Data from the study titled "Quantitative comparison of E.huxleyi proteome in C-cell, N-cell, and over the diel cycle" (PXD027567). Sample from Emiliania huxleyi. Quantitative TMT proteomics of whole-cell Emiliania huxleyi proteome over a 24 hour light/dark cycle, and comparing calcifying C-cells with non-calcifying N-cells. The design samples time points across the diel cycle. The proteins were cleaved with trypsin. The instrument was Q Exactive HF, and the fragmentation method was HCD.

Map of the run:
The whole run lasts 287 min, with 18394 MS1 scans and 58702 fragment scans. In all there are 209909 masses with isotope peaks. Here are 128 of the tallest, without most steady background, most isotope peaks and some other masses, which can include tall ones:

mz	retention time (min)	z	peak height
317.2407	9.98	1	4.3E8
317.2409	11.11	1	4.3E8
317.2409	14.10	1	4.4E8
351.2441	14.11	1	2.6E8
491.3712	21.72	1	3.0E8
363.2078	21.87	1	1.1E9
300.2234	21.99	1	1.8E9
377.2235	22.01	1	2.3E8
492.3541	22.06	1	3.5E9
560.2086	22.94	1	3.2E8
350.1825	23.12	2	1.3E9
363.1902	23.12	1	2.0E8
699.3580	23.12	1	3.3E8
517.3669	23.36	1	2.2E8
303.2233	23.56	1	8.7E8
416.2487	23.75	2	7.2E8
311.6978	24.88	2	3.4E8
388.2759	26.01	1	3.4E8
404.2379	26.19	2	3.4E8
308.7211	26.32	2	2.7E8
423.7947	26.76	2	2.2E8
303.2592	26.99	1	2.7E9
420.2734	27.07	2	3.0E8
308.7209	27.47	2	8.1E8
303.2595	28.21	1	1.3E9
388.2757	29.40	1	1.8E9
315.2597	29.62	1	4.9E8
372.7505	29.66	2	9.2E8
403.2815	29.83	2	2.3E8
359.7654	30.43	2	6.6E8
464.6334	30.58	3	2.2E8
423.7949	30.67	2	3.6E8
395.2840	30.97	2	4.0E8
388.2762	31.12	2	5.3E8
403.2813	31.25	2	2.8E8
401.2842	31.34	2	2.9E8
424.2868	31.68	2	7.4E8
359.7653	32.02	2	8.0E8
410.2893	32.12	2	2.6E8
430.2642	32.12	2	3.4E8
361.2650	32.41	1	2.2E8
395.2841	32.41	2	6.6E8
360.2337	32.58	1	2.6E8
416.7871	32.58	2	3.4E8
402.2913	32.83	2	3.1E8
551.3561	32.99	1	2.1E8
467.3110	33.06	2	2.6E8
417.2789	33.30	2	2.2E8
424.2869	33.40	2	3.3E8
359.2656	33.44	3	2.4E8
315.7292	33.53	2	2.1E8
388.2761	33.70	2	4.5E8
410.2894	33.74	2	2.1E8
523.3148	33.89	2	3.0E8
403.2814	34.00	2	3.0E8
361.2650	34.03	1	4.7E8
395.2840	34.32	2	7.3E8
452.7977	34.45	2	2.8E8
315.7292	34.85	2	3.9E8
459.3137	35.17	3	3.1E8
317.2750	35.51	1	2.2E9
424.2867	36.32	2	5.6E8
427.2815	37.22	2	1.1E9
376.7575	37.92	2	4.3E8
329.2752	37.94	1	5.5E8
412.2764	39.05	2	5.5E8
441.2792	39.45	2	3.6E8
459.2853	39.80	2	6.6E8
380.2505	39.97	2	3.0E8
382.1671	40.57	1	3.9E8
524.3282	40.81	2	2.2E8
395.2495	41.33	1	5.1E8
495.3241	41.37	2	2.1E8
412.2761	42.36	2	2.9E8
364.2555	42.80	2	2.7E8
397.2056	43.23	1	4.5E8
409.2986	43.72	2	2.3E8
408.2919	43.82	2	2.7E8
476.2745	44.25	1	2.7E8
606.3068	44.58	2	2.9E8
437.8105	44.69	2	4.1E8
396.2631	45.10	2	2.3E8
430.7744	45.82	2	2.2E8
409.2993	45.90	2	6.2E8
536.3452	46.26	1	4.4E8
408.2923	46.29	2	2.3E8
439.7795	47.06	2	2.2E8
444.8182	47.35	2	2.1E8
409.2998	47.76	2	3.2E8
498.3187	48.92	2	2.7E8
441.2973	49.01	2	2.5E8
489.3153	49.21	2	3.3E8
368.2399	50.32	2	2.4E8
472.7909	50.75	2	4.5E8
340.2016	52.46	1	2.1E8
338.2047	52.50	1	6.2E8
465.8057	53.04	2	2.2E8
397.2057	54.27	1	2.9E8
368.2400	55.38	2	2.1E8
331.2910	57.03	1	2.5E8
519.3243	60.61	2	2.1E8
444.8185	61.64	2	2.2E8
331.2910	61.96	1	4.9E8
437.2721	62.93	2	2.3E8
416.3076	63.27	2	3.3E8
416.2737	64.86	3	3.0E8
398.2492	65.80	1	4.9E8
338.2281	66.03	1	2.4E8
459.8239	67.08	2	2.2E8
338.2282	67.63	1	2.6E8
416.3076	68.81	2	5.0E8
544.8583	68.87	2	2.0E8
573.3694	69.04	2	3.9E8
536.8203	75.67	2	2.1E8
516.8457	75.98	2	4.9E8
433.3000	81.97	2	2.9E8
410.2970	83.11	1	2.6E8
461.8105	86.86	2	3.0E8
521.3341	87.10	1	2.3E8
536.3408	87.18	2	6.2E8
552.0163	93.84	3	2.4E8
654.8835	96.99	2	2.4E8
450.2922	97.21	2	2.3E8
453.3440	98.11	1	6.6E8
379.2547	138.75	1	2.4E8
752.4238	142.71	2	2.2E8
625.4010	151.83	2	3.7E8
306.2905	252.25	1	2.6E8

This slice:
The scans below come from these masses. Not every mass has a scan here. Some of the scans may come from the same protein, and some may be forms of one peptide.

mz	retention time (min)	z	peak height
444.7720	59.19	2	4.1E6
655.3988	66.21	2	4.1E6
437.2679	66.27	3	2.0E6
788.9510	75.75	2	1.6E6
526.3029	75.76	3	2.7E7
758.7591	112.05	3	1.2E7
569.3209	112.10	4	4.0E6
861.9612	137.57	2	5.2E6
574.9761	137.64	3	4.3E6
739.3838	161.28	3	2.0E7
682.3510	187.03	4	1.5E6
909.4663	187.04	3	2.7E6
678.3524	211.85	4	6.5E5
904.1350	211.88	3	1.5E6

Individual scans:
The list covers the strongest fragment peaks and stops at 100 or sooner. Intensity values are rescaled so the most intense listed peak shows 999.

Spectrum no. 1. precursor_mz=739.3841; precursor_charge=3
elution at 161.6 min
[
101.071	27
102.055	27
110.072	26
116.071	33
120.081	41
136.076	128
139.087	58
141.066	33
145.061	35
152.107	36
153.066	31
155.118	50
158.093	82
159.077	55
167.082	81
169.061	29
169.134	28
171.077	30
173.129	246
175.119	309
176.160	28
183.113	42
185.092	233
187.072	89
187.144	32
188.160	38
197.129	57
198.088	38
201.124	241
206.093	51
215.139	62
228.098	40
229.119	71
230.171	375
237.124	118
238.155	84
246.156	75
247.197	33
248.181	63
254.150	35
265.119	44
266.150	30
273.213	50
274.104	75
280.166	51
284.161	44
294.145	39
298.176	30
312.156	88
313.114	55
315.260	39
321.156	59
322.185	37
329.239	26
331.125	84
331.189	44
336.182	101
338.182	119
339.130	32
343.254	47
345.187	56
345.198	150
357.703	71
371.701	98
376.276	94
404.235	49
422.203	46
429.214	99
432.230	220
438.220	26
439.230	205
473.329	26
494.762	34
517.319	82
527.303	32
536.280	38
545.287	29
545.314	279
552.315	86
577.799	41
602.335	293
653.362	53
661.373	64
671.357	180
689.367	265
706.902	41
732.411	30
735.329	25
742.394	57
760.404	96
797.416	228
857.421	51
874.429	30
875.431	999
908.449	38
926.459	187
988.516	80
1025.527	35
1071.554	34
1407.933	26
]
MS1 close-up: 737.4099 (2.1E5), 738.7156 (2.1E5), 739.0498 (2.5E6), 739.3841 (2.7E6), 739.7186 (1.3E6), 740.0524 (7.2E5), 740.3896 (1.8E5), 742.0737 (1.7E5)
Ion assignments: 175.12 -> y1, 338.18 -> y2, 439.23 -> y3, 552.32 -> y4, 653.36 -> y5, 797.42 -> y7, 926.46 -> y8, 1025.53 -> y9, 345.20 -> b1, 432.23 -> b2, 545.31 -> b3, 602.34 -> b4, 689.37 -> b5, 760.40 -> b6, 875.43 -> b7, 988.52 -> b8, 158.09 -> y1-NH3, 321.16 -> y2-NH3, 422.20 -> y3-NH3, 908.45 -> y8-H2O, 527.30 -> b3-H2O, 671.36 -> b5-H2O, 742.39 -> b6-H2O, 857.42 -> b7-H2O, 1071.55 -> b9-H2O, 404.24 -> a2, 517.32 -> a3, 661.37 -> a5, 732.41 -> a6, 141.07 -> int SA-H2O, 145.06 -> int GS, 159.08 -> int SA, 173.13 -> int SL-CO, 183.11 -> int SL-H2O, 187.07 -> int AD, 187.14 -> int LT-CO, 197.13 -> int LT-H2O, 201.12 -> int SL, 215.14 -> int LT, 229.12 -> int DL, 237.12 -> int TY-CO, 265.12 -> int TY, 274.10 -> int SAD, 331.13 -> int GSAD, 102.06 -> E immonium, 136.08 -> Y immonium, 230.17 -> whole tag
Best candidate: (+229.16)-DSLGSADLTTVEGSTITYR as its M+1 isotope, confident, 99%

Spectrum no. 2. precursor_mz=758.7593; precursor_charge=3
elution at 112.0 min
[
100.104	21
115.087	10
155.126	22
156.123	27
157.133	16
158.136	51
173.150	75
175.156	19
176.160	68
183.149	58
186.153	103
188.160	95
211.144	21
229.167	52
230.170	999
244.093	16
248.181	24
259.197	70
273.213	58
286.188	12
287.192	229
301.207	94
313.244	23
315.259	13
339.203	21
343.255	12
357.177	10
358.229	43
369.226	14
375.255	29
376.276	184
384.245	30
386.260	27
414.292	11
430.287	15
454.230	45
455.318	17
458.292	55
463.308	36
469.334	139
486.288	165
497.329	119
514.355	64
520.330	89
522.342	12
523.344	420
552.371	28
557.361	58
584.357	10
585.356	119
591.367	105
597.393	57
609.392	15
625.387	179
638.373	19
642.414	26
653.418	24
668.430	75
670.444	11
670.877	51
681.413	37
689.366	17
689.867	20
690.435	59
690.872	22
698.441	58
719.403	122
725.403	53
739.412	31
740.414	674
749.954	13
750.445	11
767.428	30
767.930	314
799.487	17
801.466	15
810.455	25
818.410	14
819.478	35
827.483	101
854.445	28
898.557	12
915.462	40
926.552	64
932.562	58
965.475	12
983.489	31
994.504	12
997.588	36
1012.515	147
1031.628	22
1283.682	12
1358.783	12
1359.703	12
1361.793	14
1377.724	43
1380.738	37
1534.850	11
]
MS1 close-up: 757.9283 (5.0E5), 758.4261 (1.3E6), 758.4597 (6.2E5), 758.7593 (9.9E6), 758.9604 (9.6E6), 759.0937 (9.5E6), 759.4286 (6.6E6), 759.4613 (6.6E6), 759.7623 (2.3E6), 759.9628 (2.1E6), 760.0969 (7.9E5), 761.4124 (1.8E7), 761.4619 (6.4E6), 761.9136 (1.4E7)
Ion assignments: 376.28 -> y1, 523.34 -> y2, 638.37 -> y3, 725.40 -> y4, 854.45 -> y5, 983.49 -> y6, 670.88 -> y7^2+, 719.40 -> y8^2+, 1534.85 -> y9, 767.93 -> y9^2+, 287.19 -> b1, 384.25 -> b2, 497.33 -> b3, 625.39 -> b4, 740.41 -> b5, 965.48 -> y6-H2O, 259.20 -> a1, 469.33 -> a3, 597.39 -> a4, 339.20 -> int PLQ, 357.18 -> int LQD, 454.23 -> int PLQD, 552.37 -> int PPK(+229.16), 584.36 -> int PK(+229.16)E, 681.41 -> int PPK(+229.16)E, 810.46 -> int PPK(+229.16)EE, 915.46 -> int PK(+229.16)EESD, 230.17 -> whole tag
Best candidate: (+229.16)-GPLQDPPK(+229.16)EESDFK(+229.16), confident, 99%
Probable co-eluting peptide: (+229.16)-AGQVLEVAGSK(+229.16) (2+), giving 358.23 -> b2, 463.31 -> y2, 486.29 -> b3, 520.33 -> y3, 585.36 -> b4, 591.37 -> y4, 690.44 -> y5, 698.44 -> b5, 819.48 -> y6, 827.48 -> b6, 926.55 -> b7, 932.56 -> y7, 997.59 -> b8, 1031.63 -> y8

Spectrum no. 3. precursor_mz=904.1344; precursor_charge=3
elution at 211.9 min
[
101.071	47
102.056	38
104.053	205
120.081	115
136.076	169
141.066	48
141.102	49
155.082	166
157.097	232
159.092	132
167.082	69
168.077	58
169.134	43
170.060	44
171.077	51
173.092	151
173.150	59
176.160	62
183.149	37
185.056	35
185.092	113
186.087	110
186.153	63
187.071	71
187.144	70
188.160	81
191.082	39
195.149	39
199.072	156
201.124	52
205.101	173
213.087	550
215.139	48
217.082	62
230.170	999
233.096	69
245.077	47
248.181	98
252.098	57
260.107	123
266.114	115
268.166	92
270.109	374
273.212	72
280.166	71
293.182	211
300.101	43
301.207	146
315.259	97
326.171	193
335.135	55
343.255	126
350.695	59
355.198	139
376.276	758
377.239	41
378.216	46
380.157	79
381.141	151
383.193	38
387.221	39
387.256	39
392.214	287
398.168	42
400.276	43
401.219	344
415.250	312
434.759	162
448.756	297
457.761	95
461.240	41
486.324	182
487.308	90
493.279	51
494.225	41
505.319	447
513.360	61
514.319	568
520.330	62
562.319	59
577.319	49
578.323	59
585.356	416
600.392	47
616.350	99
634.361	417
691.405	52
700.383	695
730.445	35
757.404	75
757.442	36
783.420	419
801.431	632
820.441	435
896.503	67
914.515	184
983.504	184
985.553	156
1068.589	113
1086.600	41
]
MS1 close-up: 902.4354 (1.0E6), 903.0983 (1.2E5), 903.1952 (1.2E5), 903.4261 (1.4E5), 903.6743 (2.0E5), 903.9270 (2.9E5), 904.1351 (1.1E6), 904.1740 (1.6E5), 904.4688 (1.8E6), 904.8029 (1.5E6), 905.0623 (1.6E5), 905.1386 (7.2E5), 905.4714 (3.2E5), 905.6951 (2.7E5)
Ion assignments: 376.28 -> y1, 505.32 -> y2, 634.36 -> y3, 820.44 -> y4, 983.50 -> y5, 301.21 -> b1, 415.25 -> b2, 514.32 -> b3, 585.36 -> b4, 700.38 -> b5, 801.43 -> b6, 914.52 -> b7, 985.55 -> b8, 1086.60 -> b9, 487.31 -> y2-H2O, 616.35 -> y3-H2O, 783.42 -> b6-H2O, 896.50 -> b7-H2O, 1068.59 -> b9-H2O, 273.21 -> a1, 387.26 -> a2, 486.32 -> a3, 155.08 -> int GP, 173.09 -> int AT, 185.09 -> int PD-CO, 186.09 -> int QG, 187.07 -> int AD, 187.14 -> int TL-CO, 199.07 -> int DT-H2O, 205.10 -> int TM-CO, 213.09 -> int PD, 215.14 -> int TL, 217.08 -> int DT, 233.10 -> int TM, 260.11 -> int MQ, 270.11 -> int GPD, 326.17 -> int PDL, 383.19 -> int GPDL, 387.22 -> int TLAT, 398.17 -> int QGPD, 101.07 -> Q immonium, 102.06 -> E immonium, 104.05 -> M immonium, 136.08 -> Y immonium, 159.09 -> W immonium, 230.17 -> whole tag
Best candidate: (+229.16)-ANVADTLATMQGPDLYWEEK(+229.16), confident, 99%

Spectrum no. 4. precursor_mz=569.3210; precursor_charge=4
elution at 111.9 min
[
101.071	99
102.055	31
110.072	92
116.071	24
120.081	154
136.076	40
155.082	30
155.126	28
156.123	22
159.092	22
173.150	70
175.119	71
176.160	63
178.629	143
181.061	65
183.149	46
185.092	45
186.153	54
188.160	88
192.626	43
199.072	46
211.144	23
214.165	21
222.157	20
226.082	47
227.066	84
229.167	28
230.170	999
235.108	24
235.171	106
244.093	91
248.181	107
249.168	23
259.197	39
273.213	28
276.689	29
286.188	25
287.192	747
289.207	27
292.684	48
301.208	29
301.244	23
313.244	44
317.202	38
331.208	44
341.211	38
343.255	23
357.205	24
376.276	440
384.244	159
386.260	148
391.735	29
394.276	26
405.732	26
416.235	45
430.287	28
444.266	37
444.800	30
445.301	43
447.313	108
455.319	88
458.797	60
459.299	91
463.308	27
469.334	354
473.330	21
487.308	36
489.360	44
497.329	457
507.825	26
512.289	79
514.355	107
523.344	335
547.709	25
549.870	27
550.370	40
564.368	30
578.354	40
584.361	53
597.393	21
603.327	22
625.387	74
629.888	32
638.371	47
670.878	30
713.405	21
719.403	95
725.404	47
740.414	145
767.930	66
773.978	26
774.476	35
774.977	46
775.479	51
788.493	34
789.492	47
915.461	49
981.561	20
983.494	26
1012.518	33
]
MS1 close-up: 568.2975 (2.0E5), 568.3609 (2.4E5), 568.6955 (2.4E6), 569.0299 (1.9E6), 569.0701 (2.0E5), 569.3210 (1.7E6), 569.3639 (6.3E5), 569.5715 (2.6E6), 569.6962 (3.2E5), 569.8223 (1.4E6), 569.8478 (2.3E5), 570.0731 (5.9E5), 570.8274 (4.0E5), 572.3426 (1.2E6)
The same neutral mass as scan 2, at another charge and at about the same time. Recurring here: that scan's y1, y2, y3, y4, y6, y7^2+, y8^2+ and y9^2+.
Ion assignments: 376.28 -> y1, 523.34 -> y2, 638.37 -> y3, 725.40 -> y4, 983.49 -> y6, 670.88 -> y7^2+, 719.40 -> y8^2+, 767.93 -> y9^2+, 512.29 -> y9^3+, 287.19 -> b1, 384.24 -> b2, 497.33 -> b3, 625.39 -> b4, 740.41 -> b5, 259.20 -> a1, 469.33 -> a3, 597.39 -> a4, 183.15 -> int PL-CO, 211.14 -> int PL, 244.09 -> int QD, 455.32 -> int PK(+229.16), 487.31 -> int K(+229.16)E, 584.36 -> int PK(+229.16)E, 713.41 -> int PK(+229.16)EE, 915.46 -> int PK(+229.16)EESD, 101.07 -> Q immonium, 102.06 -> E immonium, 120.08 -> F immonium, 230.17 -> whole tag
Best candidate: (+229.16)-GPLQDPPK(+229.16)EESDFK(+229.16), confident, 99%

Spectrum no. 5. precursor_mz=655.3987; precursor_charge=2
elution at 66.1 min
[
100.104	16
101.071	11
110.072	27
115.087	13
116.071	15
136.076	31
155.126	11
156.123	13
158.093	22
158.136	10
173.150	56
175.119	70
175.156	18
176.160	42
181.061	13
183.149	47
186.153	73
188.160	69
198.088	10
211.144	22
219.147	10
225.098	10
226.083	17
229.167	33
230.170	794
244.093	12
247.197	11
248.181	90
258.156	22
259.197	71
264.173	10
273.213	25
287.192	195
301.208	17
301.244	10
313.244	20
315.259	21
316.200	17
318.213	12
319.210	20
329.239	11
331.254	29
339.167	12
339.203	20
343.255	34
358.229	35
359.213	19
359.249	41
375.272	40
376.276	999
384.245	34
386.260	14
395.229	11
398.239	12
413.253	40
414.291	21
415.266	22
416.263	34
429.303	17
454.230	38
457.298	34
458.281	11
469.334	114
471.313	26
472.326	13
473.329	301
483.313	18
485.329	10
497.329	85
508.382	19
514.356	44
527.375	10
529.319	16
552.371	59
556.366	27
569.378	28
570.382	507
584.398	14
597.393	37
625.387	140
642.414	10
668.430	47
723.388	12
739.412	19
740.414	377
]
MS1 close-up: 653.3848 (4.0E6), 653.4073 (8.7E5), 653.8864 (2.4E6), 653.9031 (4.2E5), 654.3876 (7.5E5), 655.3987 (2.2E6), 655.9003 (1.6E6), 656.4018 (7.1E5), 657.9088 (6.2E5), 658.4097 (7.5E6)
Relative to scan 4, the neutral mass is about 964.47 Da lighter. The peaks in common include that scan's b1, b2, b3, b4, b5 and y1.
Ion assignments: 376.28 -> y1, 473.33 -> y2, 570.38 -> y3, 287.19 -> b1, 384.25 -> b2, 497.33 -> b3, 625.39 -> b4, 740.41 -> b5, 359.25 -> y1-NH3, 552.37 -> y3-H2O, 723.39 -> b5-NH3, 259.20 -> a1, 469.33 -> a3, 597.39 -> a4, 183.15 -> int PL-CO, 211.14 -> int PL, 244.09 -> int QD, 339.20 -> int PLQ, 454.23 -> int PLQD, 101.07 -> Q immonium, 230.17 -> whole tag
Best candidate: (+229.16)-GPLQDPPK(+229.16), confident, 99%

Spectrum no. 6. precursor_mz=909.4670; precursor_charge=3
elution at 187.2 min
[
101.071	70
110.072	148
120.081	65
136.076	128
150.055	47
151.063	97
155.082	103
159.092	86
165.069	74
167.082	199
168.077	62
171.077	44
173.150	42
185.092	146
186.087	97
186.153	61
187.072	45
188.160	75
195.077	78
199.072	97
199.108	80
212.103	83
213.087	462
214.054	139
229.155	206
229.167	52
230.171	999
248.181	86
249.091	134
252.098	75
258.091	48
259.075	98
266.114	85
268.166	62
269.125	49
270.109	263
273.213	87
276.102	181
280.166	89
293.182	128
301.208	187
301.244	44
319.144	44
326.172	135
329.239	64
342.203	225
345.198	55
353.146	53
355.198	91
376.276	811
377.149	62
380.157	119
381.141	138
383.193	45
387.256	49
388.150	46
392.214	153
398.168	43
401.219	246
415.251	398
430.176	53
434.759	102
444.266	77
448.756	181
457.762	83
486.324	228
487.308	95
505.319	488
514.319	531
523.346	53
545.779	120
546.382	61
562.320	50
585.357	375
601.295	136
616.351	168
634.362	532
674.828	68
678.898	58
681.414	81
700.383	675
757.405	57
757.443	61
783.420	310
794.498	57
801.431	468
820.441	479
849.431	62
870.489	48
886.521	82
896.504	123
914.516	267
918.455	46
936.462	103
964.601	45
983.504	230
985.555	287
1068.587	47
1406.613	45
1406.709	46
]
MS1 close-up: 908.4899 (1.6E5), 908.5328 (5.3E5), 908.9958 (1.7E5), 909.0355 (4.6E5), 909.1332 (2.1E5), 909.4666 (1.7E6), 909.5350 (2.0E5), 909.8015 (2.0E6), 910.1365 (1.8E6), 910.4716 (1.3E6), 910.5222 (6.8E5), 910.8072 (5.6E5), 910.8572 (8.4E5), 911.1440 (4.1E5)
Against scan 3, this peptide measures about 16.00 Da heavier. Recurring here: scan 3's b6, b7, b8, y1, y2, y3, y4 and y5.
Ion assignments: 376.28 -> y1, 505.32 -> y2, 634.36 -> y3, 820.44 -> y4, 983.50 -> y5, 301.21 -> b1, 415.25 -> b2, 514.32 -> b3, 585.36 -> b4, 700.38 -> b5, 801.43 -> b6, 914.52 -> b7, 985.56 -> b8, 487.31 -> y2-H2O, 616.35 -> y3-H2O, 783.42 -> b6-H2O, 896.50 -> b7-H2O, 1068.59 -> b9-H2O, 273.21 -> a1, 387.26 -> a2, 486.32 -> a3, 886.52 -> a7, 155.08 -> int GP, 185.09 -> int PD-CO, 186.09 -> int QG, 187.07 -> int AD, 213.09 -> int PD, 249.09 -> int TM(+15.99), 270.11 -> int GPD, 276.10 -> int M(+15.99)Q, 326.17 -> int PDL, 377.15 -> int TM(+15.99)Q, 383.19 -> int GPDL, 398.17 -> int QGPD, 430.18 -> int M(+15.99)QGP, 101.07 -> Q immonium, 136.08 -> Y immonium, 159.09 -> W immonium, 230.17 -> whole tag
Best candidate: (+229.16)-ANVADTLATM(+15.99)QGPDLYWEEK(+229.16), confident, 98%

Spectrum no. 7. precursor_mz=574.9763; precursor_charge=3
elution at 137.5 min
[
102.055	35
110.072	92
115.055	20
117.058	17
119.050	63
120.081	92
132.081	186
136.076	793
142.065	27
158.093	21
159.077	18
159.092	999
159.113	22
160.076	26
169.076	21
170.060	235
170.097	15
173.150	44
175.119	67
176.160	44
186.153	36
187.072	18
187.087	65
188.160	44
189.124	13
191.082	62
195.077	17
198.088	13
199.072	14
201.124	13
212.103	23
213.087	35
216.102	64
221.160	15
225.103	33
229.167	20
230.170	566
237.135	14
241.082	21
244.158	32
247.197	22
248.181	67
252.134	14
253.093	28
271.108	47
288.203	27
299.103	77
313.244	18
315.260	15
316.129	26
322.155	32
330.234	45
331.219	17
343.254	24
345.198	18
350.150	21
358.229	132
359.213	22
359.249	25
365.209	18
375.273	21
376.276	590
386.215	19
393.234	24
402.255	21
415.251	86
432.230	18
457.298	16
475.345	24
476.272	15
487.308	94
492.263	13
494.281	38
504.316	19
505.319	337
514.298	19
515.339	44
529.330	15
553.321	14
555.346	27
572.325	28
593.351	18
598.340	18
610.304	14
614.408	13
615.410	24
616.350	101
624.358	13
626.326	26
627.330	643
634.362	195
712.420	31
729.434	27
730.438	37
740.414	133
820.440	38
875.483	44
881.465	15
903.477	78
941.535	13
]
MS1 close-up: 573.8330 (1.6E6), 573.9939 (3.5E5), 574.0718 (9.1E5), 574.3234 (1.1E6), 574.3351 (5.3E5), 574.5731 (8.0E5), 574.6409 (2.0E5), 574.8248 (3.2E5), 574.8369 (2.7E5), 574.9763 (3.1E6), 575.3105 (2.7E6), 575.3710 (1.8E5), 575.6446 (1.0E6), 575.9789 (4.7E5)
Against scan 3, the neutral mass is about 987.47 Da lighter. Shared peaks include scan 3's y1, y2, y3 and y4.
Ion assignments: 376.28 -> y1, 505.32 -> y2, 634.36 -> y3, 820.44 -> y4, 358.23 -> b1, 415.25 -> b2, 627.33 -> b4, 740.41 -> b5, 903.48 -> b6, 359.25 -> y1-NH3, 487.31 -> y2-H2O, 244.16 -> y2-H2O^2+, 616.35 -> y3-H2O, 610.30 -> b4-NH3, 330.23 -> a1, 712.42 -> a5, 875.48 -> a6, 213.09 -> int PD, 316.13 -> int WE, 322.16 -> int YW-CO, 350.15 -> int YW, 102.06 -> E immonium, 136.08 -> Y immonium, 159.09 -> W immonium, 230.17 -> whole tag
Best candidate: (+229.16)-QGPDLYWEEK(+229.16), confident, 99%

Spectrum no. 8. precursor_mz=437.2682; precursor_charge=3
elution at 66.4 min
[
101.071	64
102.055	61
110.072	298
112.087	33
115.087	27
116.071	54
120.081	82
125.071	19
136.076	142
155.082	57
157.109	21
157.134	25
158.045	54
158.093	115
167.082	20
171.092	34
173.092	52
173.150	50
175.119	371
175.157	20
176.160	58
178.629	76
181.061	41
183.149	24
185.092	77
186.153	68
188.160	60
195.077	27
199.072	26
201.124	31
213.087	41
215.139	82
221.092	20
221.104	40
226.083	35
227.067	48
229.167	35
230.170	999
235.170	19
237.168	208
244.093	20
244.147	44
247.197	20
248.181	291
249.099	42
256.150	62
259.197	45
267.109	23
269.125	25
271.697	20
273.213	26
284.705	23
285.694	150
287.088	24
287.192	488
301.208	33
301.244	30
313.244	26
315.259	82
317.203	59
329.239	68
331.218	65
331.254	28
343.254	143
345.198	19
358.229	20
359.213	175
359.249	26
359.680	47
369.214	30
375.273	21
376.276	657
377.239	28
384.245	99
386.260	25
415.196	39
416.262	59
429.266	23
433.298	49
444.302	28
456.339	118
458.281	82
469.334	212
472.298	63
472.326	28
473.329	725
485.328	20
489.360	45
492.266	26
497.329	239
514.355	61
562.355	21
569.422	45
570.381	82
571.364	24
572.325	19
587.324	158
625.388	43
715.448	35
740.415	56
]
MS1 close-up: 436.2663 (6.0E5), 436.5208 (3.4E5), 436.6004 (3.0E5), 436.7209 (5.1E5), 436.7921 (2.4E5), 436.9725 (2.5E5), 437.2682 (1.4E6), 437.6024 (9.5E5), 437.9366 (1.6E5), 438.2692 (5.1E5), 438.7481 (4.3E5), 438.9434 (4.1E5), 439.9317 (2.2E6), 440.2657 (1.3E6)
The same neutral mass as scan 5, in a different charge state and at about the same time. The peaks in common include scan 5's b1, b2, b3, b4, b5, y1, y2 and y3.
Ion assignments: 376.28 -> y1, 473.33 -> y2, 237.17 -> y2^2+, 570.38 -> y3, 285.69 -> y3^2+, 287.19 -> b1, 384.25 -> b2, 497.33 -> b3, 625.39 -> b4, 740.42 -> b5, 359.25 -> y1-NH3, 259.20 -> a1, 469.33 -> a3, 101.07 -> Q immonium, 230.17 -> whole tag
Best candidate: (+229.16)-GPLQDPPK(+229.16), confident, 99%

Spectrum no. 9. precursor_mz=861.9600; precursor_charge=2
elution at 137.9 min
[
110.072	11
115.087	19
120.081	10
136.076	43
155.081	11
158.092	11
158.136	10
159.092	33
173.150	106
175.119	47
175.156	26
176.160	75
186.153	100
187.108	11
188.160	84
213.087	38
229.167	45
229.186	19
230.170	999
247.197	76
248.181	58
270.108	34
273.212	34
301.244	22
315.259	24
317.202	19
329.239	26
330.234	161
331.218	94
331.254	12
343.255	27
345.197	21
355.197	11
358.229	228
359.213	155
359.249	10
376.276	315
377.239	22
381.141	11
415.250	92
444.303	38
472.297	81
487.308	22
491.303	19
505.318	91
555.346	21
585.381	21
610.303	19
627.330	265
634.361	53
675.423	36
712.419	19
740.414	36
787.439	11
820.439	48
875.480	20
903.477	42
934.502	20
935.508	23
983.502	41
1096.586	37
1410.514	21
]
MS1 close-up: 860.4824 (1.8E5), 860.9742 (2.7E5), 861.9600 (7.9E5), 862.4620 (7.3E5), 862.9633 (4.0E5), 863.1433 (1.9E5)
The same neutral mass as scan 7, in a different charge state and at about the same time. Recurring here: scan 7's b2, b4, b5, b6, y1, y2, y3 and y4.
Ion assignments: 376.28 -> y1, 505.32 -> y2, 634.36 -> y3, 820.44 -> y4, 983.50 -> y5, 1096.59 -> y6, 358.23 -> b1, 415.25 -> b2, 627.33 -> b4, 740.41 -> b5, 903.48 -> b6, 359.25 -> y1-NH3, 487.31 -> y2-H2O, 610.30 -> b4-NH3, 330.23 -> a1, 712.42 -> a5, 875.48 -> a6, 270.11 -> int GPD, 136.08 -> Y immonium, 159.09 -> W immonium, 230.17 -> whole tag
Best candidate: (+229.16)-QGPDLYWEEK(+229.16), confident, 99%

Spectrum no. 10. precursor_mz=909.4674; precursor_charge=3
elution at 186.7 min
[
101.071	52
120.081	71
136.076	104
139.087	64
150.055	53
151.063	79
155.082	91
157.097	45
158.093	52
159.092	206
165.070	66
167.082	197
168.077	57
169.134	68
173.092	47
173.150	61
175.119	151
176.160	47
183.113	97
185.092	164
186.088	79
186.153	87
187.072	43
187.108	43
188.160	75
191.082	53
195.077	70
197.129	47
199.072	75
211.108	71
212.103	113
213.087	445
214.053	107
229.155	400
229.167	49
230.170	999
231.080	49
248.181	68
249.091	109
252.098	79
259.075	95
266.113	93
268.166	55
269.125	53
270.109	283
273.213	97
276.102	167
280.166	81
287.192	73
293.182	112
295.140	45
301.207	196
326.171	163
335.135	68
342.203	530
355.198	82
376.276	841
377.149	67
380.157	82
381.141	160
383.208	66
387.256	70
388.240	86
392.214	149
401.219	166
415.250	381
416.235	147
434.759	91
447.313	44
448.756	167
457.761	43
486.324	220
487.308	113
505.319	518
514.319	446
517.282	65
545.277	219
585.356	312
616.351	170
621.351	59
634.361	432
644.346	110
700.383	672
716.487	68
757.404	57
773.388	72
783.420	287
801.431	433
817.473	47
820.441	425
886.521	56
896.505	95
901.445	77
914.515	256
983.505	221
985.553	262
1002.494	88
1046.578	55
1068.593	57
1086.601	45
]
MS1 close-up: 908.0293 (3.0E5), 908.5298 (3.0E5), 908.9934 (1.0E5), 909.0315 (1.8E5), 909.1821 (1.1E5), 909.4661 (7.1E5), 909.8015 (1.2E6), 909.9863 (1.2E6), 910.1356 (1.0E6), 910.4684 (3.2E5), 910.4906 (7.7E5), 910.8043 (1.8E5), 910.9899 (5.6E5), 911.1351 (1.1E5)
Same precursor as scan 6. Shared peaks include that scan's b6, b7, b8, y1, y2, y3, y4 and y5.
Ion assignments: 376.28 -> y1, 505.32 -> y2, 634.36 -> y3, 820.44 -> y4, 983.51 -> y5, 301.21 -> b1, 415.25 -> b2, 514.32 -> b3, 585.36 -> b4, 700.38 -> b5, 801.43 -> b6, 914.52 -> b7, 985.55 -> b8, 1086.60 -> b9, 487.31 -> y2-H2O, 616.35 -> y3-H2O, 783.42 -> b6-H2O, 896.51 -> b7-H2O, 1068.59 -> b9-H2O, 273.21 -> a1, 387.26 -> a2, 486.32 -> a3, 886.52 -> a7, 155.08 -> int GP, 158.09 -> int QG-CO, 173.09 -> int AT, 185.09 -> int PD-CO, 186.09 -> int QG, 187.07 -> int AD, 213.09 -> int PD, 231.08 -> int TM(+15.99)-H2O, 249.09 -> int TM(+15.99), 270.11 -> int GPD, 276.10 -> int M(+15.99)Q, 326.17 -> int PDL, 377.15 -> int TM(+15.99)Q, 101.07 -> Q immonium, 136.08 -> Y immonium, 159.09 -> W immonium, 230.17 -> whole tag
Best candidate: (+229.16)-ANVADTLATM(+15.99)QGPDLYWEEK(+229.16), confident, 98%

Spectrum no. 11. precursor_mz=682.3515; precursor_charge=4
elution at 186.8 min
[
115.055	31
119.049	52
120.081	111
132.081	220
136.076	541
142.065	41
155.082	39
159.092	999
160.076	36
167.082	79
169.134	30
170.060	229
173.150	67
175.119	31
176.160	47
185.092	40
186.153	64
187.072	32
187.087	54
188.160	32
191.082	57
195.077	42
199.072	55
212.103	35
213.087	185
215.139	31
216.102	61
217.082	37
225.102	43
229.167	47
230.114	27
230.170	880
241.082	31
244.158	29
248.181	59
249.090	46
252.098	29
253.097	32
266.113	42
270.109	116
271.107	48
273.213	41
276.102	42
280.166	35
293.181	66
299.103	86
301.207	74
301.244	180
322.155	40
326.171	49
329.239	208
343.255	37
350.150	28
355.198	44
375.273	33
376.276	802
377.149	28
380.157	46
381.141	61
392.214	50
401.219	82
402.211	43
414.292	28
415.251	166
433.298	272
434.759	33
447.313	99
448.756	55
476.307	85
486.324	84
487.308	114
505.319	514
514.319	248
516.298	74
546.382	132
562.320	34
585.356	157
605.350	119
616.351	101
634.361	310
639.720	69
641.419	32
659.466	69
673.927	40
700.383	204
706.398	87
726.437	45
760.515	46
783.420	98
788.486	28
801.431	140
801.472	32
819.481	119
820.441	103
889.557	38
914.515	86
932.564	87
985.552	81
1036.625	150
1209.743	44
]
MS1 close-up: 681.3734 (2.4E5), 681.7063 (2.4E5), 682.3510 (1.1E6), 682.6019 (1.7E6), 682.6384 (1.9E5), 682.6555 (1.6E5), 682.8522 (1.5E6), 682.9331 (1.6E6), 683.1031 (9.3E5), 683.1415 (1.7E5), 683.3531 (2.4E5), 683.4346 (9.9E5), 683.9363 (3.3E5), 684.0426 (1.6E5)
The same neutral mass as scan 6, at another charge and at about the same time. Shared peaks include that scan's b5, b6, b7, b8, y1, y2, y3 and y4.
Ion assignments: 376.28 -> y1, 505.32 -> y2, 634.36 -> y3, 820.44 -> y4, 301.21 -> b1, 415.25 -> b2, 514.32 -> b3, 585.36 -> b4, 700.38 -> b5, 801.43 -> b6, 914.52 -> b7, 985.55 -> b8, 487.31 -> y2-H2O, 244.16 -> y2-H2O^2+, 616.35 -> y3-H2O, 402.21 -> y4-NH3^2+, 783.42 -> b6-H2O, 273.21 -> a1, 486.32 -> a3, 155.08 -> int GP, 185.09 -> int PD-CO, 187.07 -> int AD, 199.07 -> int DT-H2O, 213.09 -> int PD, 215.14 -> int TL, 217.08 -> int DT, 249.09 -> int TM(+15.99), 270.11 -> int GPD, 276.10 -> int M(+15.99)Q, 322.16 -> int YW-CO, 326.17 -> int PDL, 350.15 -> int YW, 377.15 -> int TM(+15.99)Q, 136.08 -> Y immonium, 159.09 -> W immonium, 230.17 -> whole tag
Best candidate: (+229.16)-ANVADTLATM(+15.99)QGPDLYWEEK(+229.16), fairly confident, 95%

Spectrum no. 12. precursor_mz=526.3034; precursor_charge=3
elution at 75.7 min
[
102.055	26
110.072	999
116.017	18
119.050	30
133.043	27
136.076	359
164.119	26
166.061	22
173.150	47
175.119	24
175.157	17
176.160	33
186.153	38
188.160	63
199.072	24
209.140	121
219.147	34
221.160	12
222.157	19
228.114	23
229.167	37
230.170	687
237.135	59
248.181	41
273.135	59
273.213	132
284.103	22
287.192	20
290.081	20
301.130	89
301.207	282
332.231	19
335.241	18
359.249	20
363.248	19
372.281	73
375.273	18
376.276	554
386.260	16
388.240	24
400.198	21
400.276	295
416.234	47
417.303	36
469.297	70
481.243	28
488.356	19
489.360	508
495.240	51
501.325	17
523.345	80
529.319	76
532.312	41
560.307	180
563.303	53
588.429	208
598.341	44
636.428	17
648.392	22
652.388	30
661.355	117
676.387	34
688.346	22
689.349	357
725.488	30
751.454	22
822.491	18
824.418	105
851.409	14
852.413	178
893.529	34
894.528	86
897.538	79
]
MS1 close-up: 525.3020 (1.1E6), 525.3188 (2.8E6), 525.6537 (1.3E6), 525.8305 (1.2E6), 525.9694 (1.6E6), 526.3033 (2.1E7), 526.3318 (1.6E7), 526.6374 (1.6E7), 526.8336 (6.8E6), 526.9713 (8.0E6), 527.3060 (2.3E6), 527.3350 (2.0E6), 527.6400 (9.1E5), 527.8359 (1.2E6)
Ion assignments: 376.28 -> y1, 489.36 -> y2, 588.43 -> y3, 725.49 -> y4, 363.25 -> y4^2+, 301.21 -> b1, 400.28 -> b2, 560.31 -> b3, 689.35 -> b4, 852.41 -> b5, 495.24 -> b6^2+, 359.25 -> y1-NH3, 273.21 -> a1, 372.28 -> a2, 532.31 -> a3, 661.36 -> a4, 824.42 -> a5, 209.14 -> int HV-CO, 237.14 -> int HV, 273.14 -> int YH-CO, 290.08 -> int C(+57.02)E, 301.13 -> int YH, 400.20 -> int YHV, 102.06 -> E immonium, 110.07 -> H immonium, 133.04 -> C(cam) immonium, 136.08 -> Y immonium, 230.17 -> whole tag
Best candidate: (+229.16)-AVC(+57.02)EYHVIK(+229.16), confident, 99%

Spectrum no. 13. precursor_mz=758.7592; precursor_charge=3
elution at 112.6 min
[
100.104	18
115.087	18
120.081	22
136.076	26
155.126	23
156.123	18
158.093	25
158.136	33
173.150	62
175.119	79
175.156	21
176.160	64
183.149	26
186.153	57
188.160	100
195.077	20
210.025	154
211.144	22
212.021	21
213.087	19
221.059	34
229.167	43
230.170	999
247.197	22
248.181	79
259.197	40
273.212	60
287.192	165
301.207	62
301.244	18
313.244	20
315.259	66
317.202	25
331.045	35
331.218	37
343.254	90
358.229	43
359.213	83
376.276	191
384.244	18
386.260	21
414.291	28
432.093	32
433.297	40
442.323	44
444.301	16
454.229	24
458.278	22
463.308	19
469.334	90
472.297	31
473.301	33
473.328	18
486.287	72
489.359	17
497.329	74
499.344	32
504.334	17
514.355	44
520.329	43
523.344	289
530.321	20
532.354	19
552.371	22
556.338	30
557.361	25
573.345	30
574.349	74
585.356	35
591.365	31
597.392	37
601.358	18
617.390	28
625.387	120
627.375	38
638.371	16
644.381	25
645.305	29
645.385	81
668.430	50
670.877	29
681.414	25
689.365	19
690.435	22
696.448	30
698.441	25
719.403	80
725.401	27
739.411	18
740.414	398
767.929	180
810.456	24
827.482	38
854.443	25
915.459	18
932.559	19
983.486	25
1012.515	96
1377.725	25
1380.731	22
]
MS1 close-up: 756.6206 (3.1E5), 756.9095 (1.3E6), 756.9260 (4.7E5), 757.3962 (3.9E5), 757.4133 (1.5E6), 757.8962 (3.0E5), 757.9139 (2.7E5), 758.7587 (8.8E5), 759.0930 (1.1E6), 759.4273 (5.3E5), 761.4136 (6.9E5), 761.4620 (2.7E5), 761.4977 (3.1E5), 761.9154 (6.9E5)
The same precursor as scan 2. Shared peaks include scan 2's y2, y3, y4, y5, y6, y7^2+, y8^2+ and y9^2+.
Ion assignments: 376.28 -> y1, 523.34 -> y2, 638.37 -> y3, 725.40 -> y4, 854.44 -> y5, 983.49 -> y6, 670.88 -> y7^2+, 719.40 -> y8^2+, 767.93 -> y9^2+, 287.19 -> b1, 384.24 -> b2, 497.33 -> b3, 625.39 -> b4, 740.41 -> b5, 259.20 -> a1, 469.33 -> a3, 597.39 -> a4, 454.23 -> int PLQD, 552.37 -> int PPK(+229.16), 681.41 -> int PPK(+229.16)E, 810.46 -> int PPK(+229.16)EE, 915.46 -> int PK(+229.16)EESD, 120.08 -> F immonium, 230.17 -> whole tag
Best candidate: (+229.16)-GPLQDPPK(+229.16)EESDFK(+229.16), confident, 99%

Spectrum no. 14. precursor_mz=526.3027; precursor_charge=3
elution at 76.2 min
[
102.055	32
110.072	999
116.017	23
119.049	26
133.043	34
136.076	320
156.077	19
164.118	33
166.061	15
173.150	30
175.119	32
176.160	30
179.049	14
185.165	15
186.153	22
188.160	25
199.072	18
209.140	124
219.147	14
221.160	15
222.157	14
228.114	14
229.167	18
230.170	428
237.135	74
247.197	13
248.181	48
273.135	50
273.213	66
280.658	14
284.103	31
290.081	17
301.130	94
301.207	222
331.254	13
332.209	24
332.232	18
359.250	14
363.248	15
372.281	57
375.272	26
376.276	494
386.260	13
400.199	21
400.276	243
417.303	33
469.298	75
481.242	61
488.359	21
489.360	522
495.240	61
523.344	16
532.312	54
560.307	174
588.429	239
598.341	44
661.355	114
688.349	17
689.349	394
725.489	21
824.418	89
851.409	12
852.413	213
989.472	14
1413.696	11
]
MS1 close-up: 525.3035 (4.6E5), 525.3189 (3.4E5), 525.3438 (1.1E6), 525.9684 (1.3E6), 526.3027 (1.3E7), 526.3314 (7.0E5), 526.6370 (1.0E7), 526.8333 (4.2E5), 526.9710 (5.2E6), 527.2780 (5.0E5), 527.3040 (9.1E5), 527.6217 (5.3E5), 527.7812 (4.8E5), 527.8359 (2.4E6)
Same precursor as scan 12. Shared peaks include that scan's b4, b5, b6^2+, y1, y2, y3, y4 and y4^2+.
Ion assignments: 376.28 -> y1, 489.36 -> y2, 588.43 -> y3, 725.49 -> y4, 363.25 -> y4^2+, 301.21 -> b1, 400.28 -> b2, 560.31 -> b3, 689.35 -> b4, 852.41 -> b5, 989.47 -> b6, 495.24 -> b6^2+, 359.25 -> y1-NH3, 273.21 -> a1, 372.28 -> a2, 532.31 -> a3, 661.36 -> a4, 824.42 -> a5, 209.14 -> int HV-CO, 237.14 -> int HV, 273.14 -> int YH-CO, 290.08 -> int C(+57.02)E, 301.13 -> int YH, 400.20 -> int YHV, 102.06 -> E immonium, 110.07 -> H immonium, 133.04 -> C(cam) immonium, 136.08 -> Y immonium, 230.17 -> whole tag
Best candidate: (+229.16)-AVC(+57.02)EYHVIK(+229.16), confident, 99%

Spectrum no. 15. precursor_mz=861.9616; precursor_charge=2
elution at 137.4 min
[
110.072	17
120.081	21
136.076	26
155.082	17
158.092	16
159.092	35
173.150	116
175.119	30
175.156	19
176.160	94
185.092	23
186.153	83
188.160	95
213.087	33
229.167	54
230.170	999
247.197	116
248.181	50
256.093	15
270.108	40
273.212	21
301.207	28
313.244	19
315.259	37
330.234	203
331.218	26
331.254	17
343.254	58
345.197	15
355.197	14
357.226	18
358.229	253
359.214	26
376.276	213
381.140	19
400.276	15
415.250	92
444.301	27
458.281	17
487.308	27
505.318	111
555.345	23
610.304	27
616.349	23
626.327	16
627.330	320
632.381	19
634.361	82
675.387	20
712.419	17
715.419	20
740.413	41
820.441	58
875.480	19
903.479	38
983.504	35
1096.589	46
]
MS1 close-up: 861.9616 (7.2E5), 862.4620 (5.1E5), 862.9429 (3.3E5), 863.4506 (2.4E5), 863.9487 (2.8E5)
Same neutral mass as scan 7, at another charge and at about the same time. Shared peaks include that scan's b2, b4, b5, b6, y1, y2, y3 and y4.
Ion assignments: 376.28 -> y1, 505.32 -> y2, 634.36 -> y3, 820.44 -> y4, 983.50 -> y5, 1096.59 -> y6, 358.23 -> b1, 415.25 -> b2, 627.33 -> b4, 740.41 -> b5, 903.48 -> b6, 487.31 -> y2-H2O, 616.35 -> y3-H2O, 610.30 -> b4-NH3, 330.23 -> a1, 712.42 -> a5, 875.48 -> a6, 155.08 -> int GP, 185.09 -> int PD-CO, 213.09 -> int PD, 270.11 -> int GPD, 136.08 -> Y immonium, 159.09 -> W immonium, 230.17 -> whole tag
Best candidate: (+229.16)-QGPDLYWEEK(+229.16), confident, 99%

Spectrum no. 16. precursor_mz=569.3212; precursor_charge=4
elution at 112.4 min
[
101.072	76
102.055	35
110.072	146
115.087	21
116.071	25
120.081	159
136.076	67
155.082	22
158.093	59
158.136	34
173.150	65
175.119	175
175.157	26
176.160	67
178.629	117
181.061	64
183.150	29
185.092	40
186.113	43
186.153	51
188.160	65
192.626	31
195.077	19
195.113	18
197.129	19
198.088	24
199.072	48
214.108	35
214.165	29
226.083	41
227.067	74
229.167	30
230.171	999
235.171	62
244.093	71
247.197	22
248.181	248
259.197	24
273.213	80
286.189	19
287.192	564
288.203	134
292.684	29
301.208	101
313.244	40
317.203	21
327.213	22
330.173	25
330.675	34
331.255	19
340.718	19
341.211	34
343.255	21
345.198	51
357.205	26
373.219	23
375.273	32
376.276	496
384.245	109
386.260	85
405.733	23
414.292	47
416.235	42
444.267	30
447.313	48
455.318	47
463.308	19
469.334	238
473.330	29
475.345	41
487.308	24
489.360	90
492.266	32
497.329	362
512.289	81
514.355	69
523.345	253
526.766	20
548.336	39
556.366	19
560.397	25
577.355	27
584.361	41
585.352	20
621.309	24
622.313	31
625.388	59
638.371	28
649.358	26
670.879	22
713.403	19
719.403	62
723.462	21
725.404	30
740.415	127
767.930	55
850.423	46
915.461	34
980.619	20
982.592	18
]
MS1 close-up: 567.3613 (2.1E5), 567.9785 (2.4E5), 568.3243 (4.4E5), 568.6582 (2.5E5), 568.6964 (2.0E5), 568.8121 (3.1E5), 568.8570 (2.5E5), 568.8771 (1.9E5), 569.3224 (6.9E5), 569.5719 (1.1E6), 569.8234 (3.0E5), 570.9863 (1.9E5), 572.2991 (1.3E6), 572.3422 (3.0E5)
Same neutral mass as scan 13, in a different charge state and at about the same time. Shared peaks include that scan's b5, y1, y2, y3, y4, y7^2+, y8^2+ and y9^2+.
Ion assignments: 376.28 -> y1, 523.35 -> y2, 638.37 -> y3, 725.40 -> y4, 670.88 -> y7^2+, 719.40 -> y8^2+, 767.93 -> y9^2+, 512.29 -> y9^3+, 287.19 -> b1, 384.25 -> b2, 497.33 -> b3, 625.39 -> b4, 740.42 -> b5, 259.20 -> a1, 469.33 -> a3, 584.36 -> int PK(+229.16)E, 713.40 -> int PK(+229.16)EE, 915.46 -> int PK(+229.16)EESD, 101.07 -> Q immonium, 102.06 -> E immonium, 120.08 -> F immonium, 230.17 -> whole tag
Best candidate: (+229.16)-GPLQDPPK(+229.16)EESDFK(+229.16), confident, 99%

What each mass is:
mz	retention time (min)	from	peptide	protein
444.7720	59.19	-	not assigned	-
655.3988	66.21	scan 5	(+229.16)-GPLQDPPK(+229.16)	FAS1 domain-containing protein (R1G398)
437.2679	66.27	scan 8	(+229.16)-GPLQDPPK(+229.16)	FAS1 domain-containing protein (R1G398)
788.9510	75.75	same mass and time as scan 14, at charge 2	(+229.16)-AVC(+57.02)EYHVIK(+229.16)	FAS1 domain-containing protein (R1G398)
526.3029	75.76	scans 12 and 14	(+229.16)-AVC(+57.02)EYHVIK(+229.16)	FAS1 domain-containing protein (R1G398)
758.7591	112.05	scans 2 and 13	(+229.16)-GPLQDPPK(+229.16)EESDFK(+229.16)	FAS1 domain-containing protein (R1G398)
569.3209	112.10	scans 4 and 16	(+229.16)-GPLQDPPK(+229.16)EESDFK(+229.16)	FAS1 domain-containing protein (R1G398)
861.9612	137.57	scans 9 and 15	(+229.16)-QGPDLYWEEK(+229.16)	FAS1 domain-containing protein (R1G398)
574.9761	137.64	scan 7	(+229.16)-QGPDLYWEEK(+229.16)	FAS1 domain-containing protein (R1G398)
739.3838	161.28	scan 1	(+229.16)-DSLGSADLTTVEGSTITYR as its M+1 isotope	FAS1 domain-containing protein (R1G398)
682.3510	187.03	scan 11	(+229.16)-ANVADTLATM(+15.99)QGPDLYWEEK(+229.16)	FAS1 domain-containing protein (R1G398)
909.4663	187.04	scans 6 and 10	(+229.16)-ANVADTLATM(+15.99)QGPDLYWEEK(+229.16)	FAS1 domain-containing protein (R1G398)
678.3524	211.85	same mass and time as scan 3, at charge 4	(+229.16)-ANVADTLATMQGPDLYWEEK(+229.16)	FAS1 domain-containing protein (R1G398)
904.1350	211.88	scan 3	(+229.16)-ANVADTLATMQGPDLYWEEK(+229.16)	FAS1 domain-containing protein (R1G398)

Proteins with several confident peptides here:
- Scans 1, 2, 3, 4, 5, 6, 7, 8, 9, 10, 11, 12, 13, 14, 15 and 16: 6 peptides of FAS1 domain-containing protein (EMIHUDRAFT_361018, R1G398). These scans cover residues 7-40, 87-95 and 101-119 of its 182 residues.